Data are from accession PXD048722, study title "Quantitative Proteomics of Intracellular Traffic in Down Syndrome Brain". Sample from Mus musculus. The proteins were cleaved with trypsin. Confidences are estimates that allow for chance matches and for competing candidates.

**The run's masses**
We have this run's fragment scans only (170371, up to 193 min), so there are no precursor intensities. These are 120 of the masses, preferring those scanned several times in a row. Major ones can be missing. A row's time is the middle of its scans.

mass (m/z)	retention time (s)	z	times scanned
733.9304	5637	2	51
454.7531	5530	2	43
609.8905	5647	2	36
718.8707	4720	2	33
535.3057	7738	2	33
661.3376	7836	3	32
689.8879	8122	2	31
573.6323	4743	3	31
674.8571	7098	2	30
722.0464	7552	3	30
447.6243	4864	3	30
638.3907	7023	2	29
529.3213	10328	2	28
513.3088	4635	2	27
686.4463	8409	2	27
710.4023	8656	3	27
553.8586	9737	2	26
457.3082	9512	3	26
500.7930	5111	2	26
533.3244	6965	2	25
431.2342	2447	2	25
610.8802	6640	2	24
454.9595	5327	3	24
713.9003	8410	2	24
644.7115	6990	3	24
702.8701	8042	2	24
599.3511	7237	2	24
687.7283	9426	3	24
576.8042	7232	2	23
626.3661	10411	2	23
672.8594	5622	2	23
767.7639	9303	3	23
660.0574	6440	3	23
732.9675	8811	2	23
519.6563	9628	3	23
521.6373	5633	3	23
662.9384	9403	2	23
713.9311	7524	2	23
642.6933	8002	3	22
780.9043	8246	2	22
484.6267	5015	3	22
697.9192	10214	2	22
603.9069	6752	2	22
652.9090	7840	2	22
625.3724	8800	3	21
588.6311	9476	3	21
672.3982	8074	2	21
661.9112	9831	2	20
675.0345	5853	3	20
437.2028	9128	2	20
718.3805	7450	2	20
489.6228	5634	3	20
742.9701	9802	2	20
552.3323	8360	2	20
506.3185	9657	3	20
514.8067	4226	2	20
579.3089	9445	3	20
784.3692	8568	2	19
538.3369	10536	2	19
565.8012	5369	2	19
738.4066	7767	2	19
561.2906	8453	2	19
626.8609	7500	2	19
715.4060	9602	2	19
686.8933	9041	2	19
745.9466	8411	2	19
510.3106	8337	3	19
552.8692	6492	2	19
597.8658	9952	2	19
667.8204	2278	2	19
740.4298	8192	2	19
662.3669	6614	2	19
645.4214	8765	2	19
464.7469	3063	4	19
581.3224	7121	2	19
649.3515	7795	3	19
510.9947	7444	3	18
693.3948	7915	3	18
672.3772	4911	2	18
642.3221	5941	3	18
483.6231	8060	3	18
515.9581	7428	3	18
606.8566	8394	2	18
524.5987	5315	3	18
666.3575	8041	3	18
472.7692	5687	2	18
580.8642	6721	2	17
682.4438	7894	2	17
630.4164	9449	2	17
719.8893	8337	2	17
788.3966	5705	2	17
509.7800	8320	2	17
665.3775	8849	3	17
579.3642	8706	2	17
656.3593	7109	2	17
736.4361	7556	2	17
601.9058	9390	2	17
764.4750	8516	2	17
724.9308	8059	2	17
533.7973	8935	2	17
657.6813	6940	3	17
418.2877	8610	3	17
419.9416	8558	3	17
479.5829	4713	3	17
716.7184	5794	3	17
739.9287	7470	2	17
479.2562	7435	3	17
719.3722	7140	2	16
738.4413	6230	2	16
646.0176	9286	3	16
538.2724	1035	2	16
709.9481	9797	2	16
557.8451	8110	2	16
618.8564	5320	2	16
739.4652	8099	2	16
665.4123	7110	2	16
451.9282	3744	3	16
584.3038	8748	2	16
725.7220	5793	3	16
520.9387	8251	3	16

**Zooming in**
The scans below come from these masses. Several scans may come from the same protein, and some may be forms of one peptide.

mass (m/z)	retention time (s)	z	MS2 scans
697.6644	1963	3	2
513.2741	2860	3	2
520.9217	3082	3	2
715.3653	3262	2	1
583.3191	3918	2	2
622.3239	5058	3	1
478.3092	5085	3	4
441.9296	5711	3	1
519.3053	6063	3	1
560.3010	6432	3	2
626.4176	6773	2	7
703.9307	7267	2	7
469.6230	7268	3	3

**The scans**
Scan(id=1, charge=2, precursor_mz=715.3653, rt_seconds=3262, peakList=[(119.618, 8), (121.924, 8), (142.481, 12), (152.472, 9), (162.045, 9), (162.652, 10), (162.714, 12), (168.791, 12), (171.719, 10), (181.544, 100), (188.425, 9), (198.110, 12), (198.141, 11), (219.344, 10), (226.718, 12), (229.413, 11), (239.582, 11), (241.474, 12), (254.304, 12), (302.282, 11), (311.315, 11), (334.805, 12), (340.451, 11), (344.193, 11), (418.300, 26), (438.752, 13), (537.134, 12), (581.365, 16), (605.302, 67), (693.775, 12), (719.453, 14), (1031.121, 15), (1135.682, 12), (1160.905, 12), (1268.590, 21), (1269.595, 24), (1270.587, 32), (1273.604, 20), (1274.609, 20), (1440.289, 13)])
Identified fragments:
605.302,y5
418.300,b1
581.365,b2
Shortlist:
  [+304.2071]-LYEDNQTSR, probability 90%
Source protein: Guanine nucleotide-binding protein G(z) subunit alpha (Gnaz, O70443)

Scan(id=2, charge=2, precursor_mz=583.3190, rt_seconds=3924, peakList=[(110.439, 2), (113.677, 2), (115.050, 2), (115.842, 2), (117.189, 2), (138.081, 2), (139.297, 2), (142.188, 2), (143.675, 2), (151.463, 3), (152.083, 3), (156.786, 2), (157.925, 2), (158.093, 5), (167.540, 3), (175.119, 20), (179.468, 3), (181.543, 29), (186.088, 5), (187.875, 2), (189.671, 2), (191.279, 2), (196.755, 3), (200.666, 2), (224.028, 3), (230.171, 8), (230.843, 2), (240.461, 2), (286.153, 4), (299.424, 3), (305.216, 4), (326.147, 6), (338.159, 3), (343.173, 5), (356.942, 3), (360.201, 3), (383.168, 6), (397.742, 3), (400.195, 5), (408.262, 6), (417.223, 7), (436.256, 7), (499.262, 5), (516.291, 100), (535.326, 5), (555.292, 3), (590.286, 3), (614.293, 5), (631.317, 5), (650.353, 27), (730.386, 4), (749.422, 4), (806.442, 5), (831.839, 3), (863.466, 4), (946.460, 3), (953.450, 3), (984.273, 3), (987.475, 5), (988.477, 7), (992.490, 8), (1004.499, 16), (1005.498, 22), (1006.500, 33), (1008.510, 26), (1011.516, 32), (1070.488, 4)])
Identified fragments:
175.119,y1
360.201,y3
417.223,y4
516.291,y5
631.317,y6
730.386,y7
436.256,b1
535.326,b2
650.353,b3
749.422,b4
806.442,b5
863.466,b6
158.093,y1-NH3
286.153,y2-NH3
343.173,y3-NH3
400.195,y4-NH3
499.262,y5-NH3
614.293,y6-NH3
408.262,a1
115.050,int. GG
186.088,int. GQ
305.216,tag ion
Shortlist:
  [+304.2071]-MVDVGGQR, probability 99%
Source protein: Guanine nucleotide-binding protein G(z) subunit alpha (Gnaz, O70443) (or a close relative)

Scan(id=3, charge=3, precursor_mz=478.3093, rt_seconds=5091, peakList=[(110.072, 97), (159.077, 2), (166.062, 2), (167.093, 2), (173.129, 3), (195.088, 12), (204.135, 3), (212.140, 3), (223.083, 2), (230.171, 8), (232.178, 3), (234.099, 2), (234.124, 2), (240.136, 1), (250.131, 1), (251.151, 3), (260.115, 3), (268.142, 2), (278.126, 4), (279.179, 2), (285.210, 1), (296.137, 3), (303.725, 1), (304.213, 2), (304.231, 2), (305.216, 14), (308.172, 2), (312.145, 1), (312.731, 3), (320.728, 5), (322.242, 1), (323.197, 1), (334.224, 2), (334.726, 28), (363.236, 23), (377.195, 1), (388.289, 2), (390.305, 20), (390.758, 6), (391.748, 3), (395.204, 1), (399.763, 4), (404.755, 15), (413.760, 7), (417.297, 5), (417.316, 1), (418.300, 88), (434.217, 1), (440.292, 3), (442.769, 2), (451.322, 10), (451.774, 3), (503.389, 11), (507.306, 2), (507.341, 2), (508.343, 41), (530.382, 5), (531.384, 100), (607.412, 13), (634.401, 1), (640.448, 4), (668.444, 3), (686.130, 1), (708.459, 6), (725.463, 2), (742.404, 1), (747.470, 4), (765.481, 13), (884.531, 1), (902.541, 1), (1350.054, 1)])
Identified fragments:
451.322,y1
508.343,y2
607.412,y3
304.213,y3++
708.459,y4
765.481,y5
902.541,y6
451.774,y6++
418.300,b1
531.384,b2
668.444,b3
334.726,b3++
725.463,b4
363.236,b4++
413.760,b5++
747.470,y5-H2O
884.531,y6-H2O
442.769,y6-H2O++
404.755,b5-H2O++
390.305,a1
503.389,a2
640.448,a3
159.077,int. GT
167.093,int. HG-CO
195.088,int. HG
251.151,int. IH
278.126,int. HGT-H2O
296.137,int. HGT
308.172,int. IHG
395.204,int. HGTV
110.072,imm. H
305.216,tag ion
Shortlist:
  [+304.2071]-LIHGTVGK[+304.2071], probability 99%
Source protein: Hepatic and glial cell adhesion molecule (Hepacam, Q640R3)

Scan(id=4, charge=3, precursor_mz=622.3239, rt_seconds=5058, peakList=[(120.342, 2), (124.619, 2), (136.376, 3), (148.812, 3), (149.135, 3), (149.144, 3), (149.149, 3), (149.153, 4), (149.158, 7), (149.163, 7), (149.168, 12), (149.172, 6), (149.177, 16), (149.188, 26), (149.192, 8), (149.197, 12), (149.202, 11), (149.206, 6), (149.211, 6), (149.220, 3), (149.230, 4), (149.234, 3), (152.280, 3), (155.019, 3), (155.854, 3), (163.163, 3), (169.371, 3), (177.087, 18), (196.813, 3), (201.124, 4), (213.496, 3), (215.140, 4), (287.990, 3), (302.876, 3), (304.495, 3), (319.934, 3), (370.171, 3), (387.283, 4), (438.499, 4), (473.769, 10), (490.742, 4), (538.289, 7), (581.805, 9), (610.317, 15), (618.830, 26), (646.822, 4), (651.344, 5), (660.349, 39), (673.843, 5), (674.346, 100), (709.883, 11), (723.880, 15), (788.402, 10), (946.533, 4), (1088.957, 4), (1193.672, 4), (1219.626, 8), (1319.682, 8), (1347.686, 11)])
Identified fragments:
177.087,y2
946.533,b5
473.769,b5++
538.289,b6++
581.805,b7++
1219.626,b8
610.317,b8++
1347.686,b9
674.346,b9++
723.880,b10++
788.402,b11++
1319.682,a9
Shortlist:
  [+304.2071]-IREQDESGQVEISA, probability 99%
Source protein: Hepatic and glial cell adhesion molecule (Hepacam, Q640R3)

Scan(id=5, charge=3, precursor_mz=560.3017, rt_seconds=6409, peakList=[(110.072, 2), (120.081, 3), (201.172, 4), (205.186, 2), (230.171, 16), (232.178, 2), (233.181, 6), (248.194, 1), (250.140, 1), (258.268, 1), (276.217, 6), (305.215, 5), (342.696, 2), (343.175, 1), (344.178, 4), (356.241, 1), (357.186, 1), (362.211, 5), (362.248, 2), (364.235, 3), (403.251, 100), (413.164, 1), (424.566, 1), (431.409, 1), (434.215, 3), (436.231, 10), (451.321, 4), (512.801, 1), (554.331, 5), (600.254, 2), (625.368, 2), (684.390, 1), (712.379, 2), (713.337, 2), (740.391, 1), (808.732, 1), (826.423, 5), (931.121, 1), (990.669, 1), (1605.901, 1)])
Identified fragments:
451.321,y1
554.331,y2
625.368,y3
740.391,y4
364.235,b3
712.379,b7
826.423,b8
110.072,imm. H
120.081,imm. F
305.215,tag ion
Shortlist:
  IIHSGGFNLDACK[+304.2071], probability 90%
Source protein: Guanine nucleotide-binding protein G(z) subunit alpha (Gnaz, O70443)

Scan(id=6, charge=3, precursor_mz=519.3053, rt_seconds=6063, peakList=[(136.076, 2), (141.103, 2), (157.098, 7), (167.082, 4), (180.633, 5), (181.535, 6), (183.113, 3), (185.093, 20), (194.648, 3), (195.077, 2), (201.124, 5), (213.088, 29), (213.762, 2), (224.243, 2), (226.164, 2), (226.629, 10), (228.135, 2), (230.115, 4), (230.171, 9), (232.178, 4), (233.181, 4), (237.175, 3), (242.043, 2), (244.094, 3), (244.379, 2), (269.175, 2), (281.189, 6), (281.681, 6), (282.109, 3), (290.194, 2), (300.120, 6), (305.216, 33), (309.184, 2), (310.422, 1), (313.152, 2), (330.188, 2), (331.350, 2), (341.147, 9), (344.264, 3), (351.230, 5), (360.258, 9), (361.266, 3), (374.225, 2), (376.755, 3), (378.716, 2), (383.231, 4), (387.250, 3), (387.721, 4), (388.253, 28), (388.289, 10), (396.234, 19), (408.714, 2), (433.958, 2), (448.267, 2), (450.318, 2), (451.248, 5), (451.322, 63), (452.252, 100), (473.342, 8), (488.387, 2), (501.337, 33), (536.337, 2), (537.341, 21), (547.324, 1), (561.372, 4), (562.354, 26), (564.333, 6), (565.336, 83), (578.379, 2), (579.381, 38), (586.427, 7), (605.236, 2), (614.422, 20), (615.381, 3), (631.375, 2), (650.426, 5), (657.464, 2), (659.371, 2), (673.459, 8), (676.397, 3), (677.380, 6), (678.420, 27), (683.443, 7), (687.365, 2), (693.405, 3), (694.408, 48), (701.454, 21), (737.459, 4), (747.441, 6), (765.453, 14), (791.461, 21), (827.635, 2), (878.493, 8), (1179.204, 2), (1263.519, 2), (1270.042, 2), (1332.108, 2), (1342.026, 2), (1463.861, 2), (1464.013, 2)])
Identified fragments:
451.322,y1
226.164,y1++
579.381,y2
290.194,y2++
694.408,y3
791.461,y4
396.234,y4++
878.493,y5
452.252,b1
565.336,b2
678.420,b3
765.453,b4
561.372,y2-H2O
562.354,y2-NH3
281.681,y2-NH3++
676.397,y3-H2O
677.380,y3-NH3
387.721,y4-NH3++
501.337,b2-CH4SO
547.324,b2-H2O
614.422,b3-CH4SO
701.454,b4-CH4SO
747.441,b4-H2O
537.341,a2
650.426,a3
737.459,a4
157.098,int. SP-CO
167.082,int. SP-H2O
183.113,int. LS-H2O
185.093,int. SP
201.124,int. LS
213.088,int. PD
244.094,int. DQ
282.109,int. SPD-H2O
300.120,int. SPD
341.147,int. PDQ
305.216,tag ion
Shortlist:
  [+304.2071]-M[+15.9949]LLSPDQK[+304.2071], probability 99%
Source protein: Hepatic and glial cell adhesion molecule (Hepacam, Q640R3)

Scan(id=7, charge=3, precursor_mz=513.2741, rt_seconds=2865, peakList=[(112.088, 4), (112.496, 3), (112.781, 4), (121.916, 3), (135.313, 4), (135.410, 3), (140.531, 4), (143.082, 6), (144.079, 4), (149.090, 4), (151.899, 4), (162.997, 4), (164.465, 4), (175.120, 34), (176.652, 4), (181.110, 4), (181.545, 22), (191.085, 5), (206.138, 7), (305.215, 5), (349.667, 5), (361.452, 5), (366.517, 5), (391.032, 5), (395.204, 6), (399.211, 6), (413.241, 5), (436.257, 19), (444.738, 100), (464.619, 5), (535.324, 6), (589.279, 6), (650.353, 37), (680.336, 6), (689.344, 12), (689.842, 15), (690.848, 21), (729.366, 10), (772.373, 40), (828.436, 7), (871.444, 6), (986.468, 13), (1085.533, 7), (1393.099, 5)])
Compared with scan 2, this peptide measures about 372.18 Da heavier. Shared peaks include that scan's b1, b2, b3 and y1.
Identified fragments:
175.120,y1
395.204,y7++
444.738,y8++
436.257,b1
535.324,b2
650.353,b3
772.373,y7-NH3
871.444,y8-NH3
986.468,y9-NH3
1085.533,y10-NH3
399.211,int. GGQR
112.088,imm. R-NH3
305.215,tag ion
Shortlist:
  [+304.2071]-MVDVGGQRSER, probability 99%
Source protein: Guanine nucleotide-binding protein G(z) subunit alpha (Gnaz, O70443) (or a close relative)

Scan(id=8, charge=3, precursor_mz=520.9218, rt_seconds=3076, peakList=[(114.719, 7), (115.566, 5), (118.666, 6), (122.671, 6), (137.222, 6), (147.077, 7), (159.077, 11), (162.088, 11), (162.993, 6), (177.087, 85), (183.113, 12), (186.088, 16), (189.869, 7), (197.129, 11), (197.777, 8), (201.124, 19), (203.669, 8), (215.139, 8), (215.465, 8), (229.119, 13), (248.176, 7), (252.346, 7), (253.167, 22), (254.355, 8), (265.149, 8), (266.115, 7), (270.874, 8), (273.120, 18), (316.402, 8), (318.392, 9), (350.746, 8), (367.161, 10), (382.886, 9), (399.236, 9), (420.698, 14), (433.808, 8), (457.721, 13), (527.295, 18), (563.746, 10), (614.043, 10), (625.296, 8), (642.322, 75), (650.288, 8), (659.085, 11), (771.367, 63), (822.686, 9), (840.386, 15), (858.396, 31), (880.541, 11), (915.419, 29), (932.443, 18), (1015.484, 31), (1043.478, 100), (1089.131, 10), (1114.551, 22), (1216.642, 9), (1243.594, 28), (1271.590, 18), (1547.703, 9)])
Against scan 4, this peptide measures about 304.21 Da lighter. Recurring here: that scan's y2. Moved by the same mass: that scan's b5 to 642.322, b8 to 915.419, b9 to 1043.478.
Identified fragments:
177.087,y2
399.236,b3
527.295,b4
642.322,b5
771.367,b6
858.396,b7
915.419,b8
1043.478,b9
1271.590,b11
159.077,y2-H2O
253.167,b2-NH3
625.296,b5-NH3
840.386,b7-H2O
420.698,b7-H2O++
1015.484,a9
1243.594,a11
183.113,int. IS-H2O
186.088,int. GQ
201.124,int. IS
229.119,int. VE
273.120,int. SGQ
Shortlist:
  IREQDESGQVEISA, probability 99%
Source protein: Hepatic and glial cell adhesion molecule (Hepacam, Q640R3)

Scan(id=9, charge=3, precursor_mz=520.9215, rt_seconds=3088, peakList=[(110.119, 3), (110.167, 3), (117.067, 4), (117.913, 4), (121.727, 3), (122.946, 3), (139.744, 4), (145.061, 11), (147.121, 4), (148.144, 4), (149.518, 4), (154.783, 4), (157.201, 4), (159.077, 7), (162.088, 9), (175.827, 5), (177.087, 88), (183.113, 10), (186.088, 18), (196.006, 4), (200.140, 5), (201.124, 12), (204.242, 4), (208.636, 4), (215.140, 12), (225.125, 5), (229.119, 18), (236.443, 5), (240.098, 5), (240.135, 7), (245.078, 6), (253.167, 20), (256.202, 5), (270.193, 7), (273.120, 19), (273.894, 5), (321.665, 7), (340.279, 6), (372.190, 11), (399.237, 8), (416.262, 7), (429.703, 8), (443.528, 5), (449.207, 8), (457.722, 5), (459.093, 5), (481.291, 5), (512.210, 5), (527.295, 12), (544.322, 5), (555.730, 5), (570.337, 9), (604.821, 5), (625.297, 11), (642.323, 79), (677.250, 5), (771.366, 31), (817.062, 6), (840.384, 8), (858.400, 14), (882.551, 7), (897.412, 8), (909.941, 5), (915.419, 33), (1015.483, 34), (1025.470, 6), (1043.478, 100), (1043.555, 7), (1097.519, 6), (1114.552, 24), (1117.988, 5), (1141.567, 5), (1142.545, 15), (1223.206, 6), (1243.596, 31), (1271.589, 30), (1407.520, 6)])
The same precursor as scan 8 and at about the same time. Recurring here: that scan's b4, b5, b6, b7, b8, b9, b11 and y2.
Identified fragments:
177.087,y2
270.193,b2
399.237,b3
527.295,b4
642.323,b5
321.665,b5++
771.366,b6
858.400,b7
429.703,b7++
915.419,b8
1043.478,b9
1142.545,b10
1271.589,b11
159.077,y2-H2O
253.167,b2-NH3
625.297,b5-NH3
840.384,b7-H2O
897.412,b8-H2O
449.207,b8-H2O++
1025.470,b9-H2O
1015.483,a9
1114.552,a10
1243.596,a11
117.067,int. SG-CO
145.061,int. SG
183.113,int. IS-H2O
186.088,int. GQ
201.124,int. IS
229.119,int. VE
245.078,int. DE
273.120,int. SGQ
372.190,int. SGQV
Shortlist:
  IREQDESGQVEISA, probability 99%
Source protein: Hepatic and glial cell adhesion molecule (Hepacam, Q640R3)

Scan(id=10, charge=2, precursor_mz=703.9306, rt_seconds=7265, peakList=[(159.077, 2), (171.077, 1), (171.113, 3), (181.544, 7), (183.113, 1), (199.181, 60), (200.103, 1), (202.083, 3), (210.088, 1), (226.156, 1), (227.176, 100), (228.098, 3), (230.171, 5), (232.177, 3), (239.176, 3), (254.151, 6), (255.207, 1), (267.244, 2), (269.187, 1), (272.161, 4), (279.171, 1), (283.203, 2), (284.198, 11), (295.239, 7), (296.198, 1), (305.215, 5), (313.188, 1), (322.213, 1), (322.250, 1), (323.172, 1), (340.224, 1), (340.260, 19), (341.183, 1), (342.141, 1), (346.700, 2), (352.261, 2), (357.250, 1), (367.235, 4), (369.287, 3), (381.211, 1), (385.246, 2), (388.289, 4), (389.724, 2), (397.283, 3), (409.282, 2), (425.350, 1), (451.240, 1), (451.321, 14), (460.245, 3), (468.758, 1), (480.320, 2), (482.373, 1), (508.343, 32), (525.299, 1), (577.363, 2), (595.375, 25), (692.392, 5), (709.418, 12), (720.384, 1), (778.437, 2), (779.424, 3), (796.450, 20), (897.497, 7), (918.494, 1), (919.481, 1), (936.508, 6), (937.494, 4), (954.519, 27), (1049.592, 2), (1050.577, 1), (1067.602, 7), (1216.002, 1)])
Identified fragments:
451.321,y1
508.343,y2
595.375,y3
709.418,y4
796.450,y5
897.497,y6
954.519,y7
1067.602,y8
227.176,b2
340.260,b3
577.363,y3-H2O
692.392,y4-NH3
778.437,y5-H2O
779.424,y5-NH3
389.724,y5-H2O++
936.508,y7-H2O
937.494,y7-NH3
468.758,y7-H2O++
1049.592,y8-H2O
1050.577,y8-NH3
525.299,y8-H2O++
322.250,b3-H2O
199.181,a2
159.077,int. GT
171.113,int. LG
202.083,int. SN
254.151,int. LGT-H2O
272.161,int. LGT
284.198,int. LLG
385.246,int. LLGT
397.283,int. LLLG
305.215,tag ion
Shortlist:
  LLLLGTSNSGK[+304.2071], probability 99%
Source protein: Guanine nucleotide-binding protein G(z) subunit alpha (Gnaz, O70443)

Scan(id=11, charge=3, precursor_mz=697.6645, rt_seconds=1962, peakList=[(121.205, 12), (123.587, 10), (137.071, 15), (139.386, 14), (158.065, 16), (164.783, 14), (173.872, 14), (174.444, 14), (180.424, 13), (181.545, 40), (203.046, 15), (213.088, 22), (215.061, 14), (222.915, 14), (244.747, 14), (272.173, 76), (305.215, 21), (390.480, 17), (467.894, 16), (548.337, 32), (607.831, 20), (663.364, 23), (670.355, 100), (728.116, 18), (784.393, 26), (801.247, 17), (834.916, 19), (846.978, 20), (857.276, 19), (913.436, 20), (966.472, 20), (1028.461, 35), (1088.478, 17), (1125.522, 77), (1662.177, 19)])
Identified fragments:
272.173,y2
670.355,y6
784.393,y7
913.436,y8
1028.461,y9
1125.522,y10
548.337,b2
663.364,b3
966.472,b6
213.088,int. PD
305.215,tag ion
Shortlist:
  DK[+304.2071]DSSEPDENPATEPR, probability 99%
Source protein: Hepatic and glial cell adhesion molecule (Hepacam, Q640R3)

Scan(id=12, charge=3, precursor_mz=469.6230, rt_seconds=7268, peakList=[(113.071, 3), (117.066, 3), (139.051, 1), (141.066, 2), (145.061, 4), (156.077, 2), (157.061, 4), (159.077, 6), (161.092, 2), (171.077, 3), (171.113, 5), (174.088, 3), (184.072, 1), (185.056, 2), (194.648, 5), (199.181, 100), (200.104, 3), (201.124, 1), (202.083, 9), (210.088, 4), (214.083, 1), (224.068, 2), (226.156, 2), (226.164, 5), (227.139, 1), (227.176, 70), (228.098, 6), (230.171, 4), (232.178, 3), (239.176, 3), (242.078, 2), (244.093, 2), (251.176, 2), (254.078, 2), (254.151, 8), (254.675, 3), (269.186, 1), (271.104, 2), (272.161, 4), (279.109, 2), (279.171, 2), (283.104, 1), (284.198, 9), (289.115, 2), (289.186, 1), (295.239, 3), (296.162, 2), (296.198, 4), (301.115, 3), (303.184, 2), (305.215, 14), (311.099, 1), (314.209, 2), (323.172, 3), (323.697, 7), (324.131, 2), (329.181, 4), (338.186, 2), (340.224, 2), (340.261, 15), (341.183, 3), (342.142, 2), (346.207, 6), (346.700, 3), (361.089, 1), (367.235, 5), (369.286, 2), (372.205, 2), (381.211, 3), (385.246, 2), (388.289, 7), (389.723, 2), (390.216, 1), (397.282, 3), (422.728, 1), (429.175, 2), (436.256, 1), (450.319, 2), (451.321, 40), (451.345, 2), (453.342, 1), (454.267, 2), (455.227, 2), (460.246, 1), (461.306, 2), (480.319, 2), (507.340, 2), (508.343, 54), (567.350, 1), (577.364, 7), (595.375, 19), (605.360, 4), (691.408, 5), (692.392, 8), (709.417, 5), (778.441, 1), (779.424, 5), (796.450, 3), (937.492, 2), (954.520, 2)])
Same neutral mass as scan 10, at another charge and at about the same time. The peaks in common include that scan's b2, b3, y1, y2, y3, y4, y5 and y7.
Identified fragments:
451.321,y1
226.164,y1++
508.343,y2
254.675,y2++
595.375,y3
709.417,y4
796.450,y5
954.520,y7
227.176,b2
340.261,b3
453.342,b4
577.364,y3-H2O
289.186,y3-H2O++
691.408,y4-H2O
692.392,y4-NH3
346.207,y4-H2O++
346.700,y4-NH3++
778.441,y5-H2O
779.424,y5-NH3
389.723,y5-H2O++
390.216,y5-NH3++
937.492,y7-NH3
199.181,a2
117.066,int. SG-CO
141.066,int. GT-H2O
145.061,int. SG
159.077,int. GT
171.113,int. LG
174.088,int. SN-CO
184.072,int. SN-H2O
202.083,int. SN
254.151,int. LGT-H2O
271.104,int. SNS-H2O
272.161,int. LGT
284.198,int. LLG
289.115,int. SNS
385.246,int. LLGT
397.282,int. LLLG
305.215,tag ion
Shortlist:
  LLLLGTSNSGK[+304.2071], probability 99%
Source protein: Guanine nucleotide-binding protein G(z) subunit alpha (Gnaz, O70443)

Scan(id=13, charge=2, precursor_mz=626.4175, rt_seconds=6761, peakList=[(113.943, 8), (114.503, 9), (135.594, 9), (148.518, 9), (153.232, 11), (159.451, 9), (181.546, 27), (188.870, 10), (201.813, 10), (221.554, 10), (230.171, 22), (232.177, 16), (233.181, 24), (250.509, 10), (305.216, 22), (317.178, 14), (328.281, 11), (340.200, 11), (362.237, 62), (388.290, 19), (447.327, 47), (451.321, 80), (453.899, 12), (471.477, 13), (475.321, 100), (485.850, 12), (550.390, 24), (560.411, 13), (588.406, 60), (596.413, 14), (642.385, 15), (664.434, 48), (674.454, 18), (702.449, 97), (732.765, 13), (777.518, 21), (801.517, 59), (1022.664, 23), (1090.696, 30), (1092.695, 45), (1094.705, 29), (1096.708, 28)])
Identified fragments:
451.321,y1
550.390,y2
664.434,y4
777.518,y5
362.237,b1
475.321,b2
588.406,b3
702.449,b5
801.517,b6
447.327,a2
560.411,a3
674.454,a5
305.216,tag ion
Shortlist:
  [+304.2071]-GIIGGVK[+304.2071], probability 85%
Source protein: Phosphorylase b kinase regulatory subunit beta (Phkb, Q7TSH2)

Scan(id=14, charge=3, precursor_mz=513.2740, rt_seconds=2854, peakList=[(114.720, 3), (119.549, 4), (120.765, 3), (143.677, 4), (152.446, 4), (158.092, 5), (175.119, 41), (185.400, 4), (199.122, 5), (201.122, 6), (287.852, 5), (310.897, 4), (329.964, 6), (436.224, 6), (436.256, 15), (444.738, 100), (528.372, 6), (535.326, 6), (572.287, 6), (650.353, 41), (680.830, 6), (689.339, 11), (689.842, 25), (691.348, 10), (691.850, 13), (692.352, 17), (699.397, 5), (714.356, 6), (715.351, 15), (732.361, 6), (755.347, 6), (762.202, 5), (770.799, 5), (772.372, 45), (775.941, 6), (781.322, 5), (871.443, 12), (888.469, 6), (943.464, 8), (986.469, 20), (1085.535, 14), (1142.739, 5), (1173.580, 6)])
The same precursor as scan 7 and at about the same time. Recurring here: that scan's b1, b2, b3, y1 and y8++.
Identified fragments:
175.119,y1
888.469,y8
444.738,y8++
436.256,b1
535.326,b2
650.353,b3
158.092,y1-NH3
715.351,y6-NH3
772.372,y7-NH3
871.443,y8-NH3
436.224,y8-NH3++
986.469,y9-NH3
1085.535,y10-NH3
Shortlist:
  [+304.2071]-MVDVGGQRSER, probability 99%
Source protein: Guanine nucleotide-binding protein G(z) subunit alpha (Gnaz, O70443) (or a close relative)

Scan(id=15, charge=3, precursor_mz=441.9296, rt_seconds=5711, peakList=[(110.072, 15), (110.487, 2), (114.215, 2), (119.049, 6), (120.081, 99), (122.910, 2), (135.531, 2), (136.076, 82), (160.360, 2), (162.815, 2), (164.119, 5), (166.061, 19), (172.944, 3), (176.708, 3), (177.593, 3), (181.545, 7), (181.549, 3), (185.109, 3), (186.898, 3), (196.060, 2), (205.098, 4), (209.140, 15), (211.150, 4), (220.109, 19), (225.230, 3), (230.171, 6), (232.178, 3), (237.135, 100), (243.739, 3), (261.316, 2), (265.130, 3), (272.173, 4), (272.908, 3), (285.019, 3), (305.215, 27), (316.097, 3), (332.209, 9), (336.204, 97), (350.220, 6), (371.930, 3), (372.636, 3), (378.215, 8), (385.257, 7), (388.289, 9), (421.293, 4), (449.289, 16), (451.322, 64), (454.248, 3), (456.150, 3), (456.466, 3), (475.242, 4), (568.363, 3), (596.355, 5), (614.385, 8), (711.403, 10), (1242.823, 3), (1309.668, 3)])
Identified fragments:
451.322,y1
614.385,y2
237.135,b2
336.204,b3
449.289,b4
596.355,b5
711.403,y3-NH3
209.140,a2
421.293,a4
568.363,a5
350.220,int. HVI
110.072,imm. H
120.081,imm. F
136.076,imm. Y
305.215,tag ion
Shortlist:
  VHVIFNYK[+304.2071], probability 99%
Source protein: Calreticulin (Calr, P14211)

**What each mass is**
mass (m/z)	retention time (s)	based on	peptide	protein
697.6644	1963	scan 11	DK[+304.2071]DSSEPDENPATEPR	Hepacam
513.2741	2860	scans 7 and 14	[+304.2071]-MVDVGGQRSER	Gnaz (or a close relative)
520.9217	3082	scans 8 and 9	IREQDESGQVEISA	Hepacam
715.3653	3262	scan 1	[+304.2071]-LYEDNQTSR	Gnaz
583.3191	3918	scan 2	[+304.2071]-MVDVGGQR	Gnaz (or a close relative)
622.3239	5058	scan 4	[+304.2071]-IREQDESGQVEISA	Hepacam
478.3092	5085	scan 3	[+304.2071]-LIHGTVGK[+304.2071]	Hepacam
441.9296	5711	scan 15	VHVIFNYK[+304.2071]	Calr
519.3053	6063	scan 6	[+304.2071]-M[+15.9949]LLSPDQK[+304.2071]	Hepacam
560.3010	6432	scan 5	IIHSGGFNLDACK[+304.2071]	Gnaz
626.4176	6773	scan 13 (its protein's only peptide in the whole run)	[+304.2071]-GIIGGVK[+304.2071]	Phkb (rests on one peptide)
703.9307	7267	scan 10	LLLLGTSNSGK[+304.2071]	Gnaz
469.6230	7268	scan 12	LLLLGTSNSGK[+304.2071]	Gnaz

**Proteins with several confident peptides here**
- Scans 1, 2, 5, 7, 10, 12 and 14: 5 peptides of Guanine nucleotide-binding protein G(z) subunit alpha (Gnaz, O70443). These scans cover residues 36-46, 55-67, 199-209 and 235-243 of its 355 residues. 2 of the peptides could also come from a close relative.
- Scans 3, 4, 6, 8, 9 and 11: 4 peptides of Hepatic and glial cell adhesion molecule (Hepacam, Q640R3). These scans cover residues 42-49, 193-200, 317-332 and 405-418 of its 418 residues.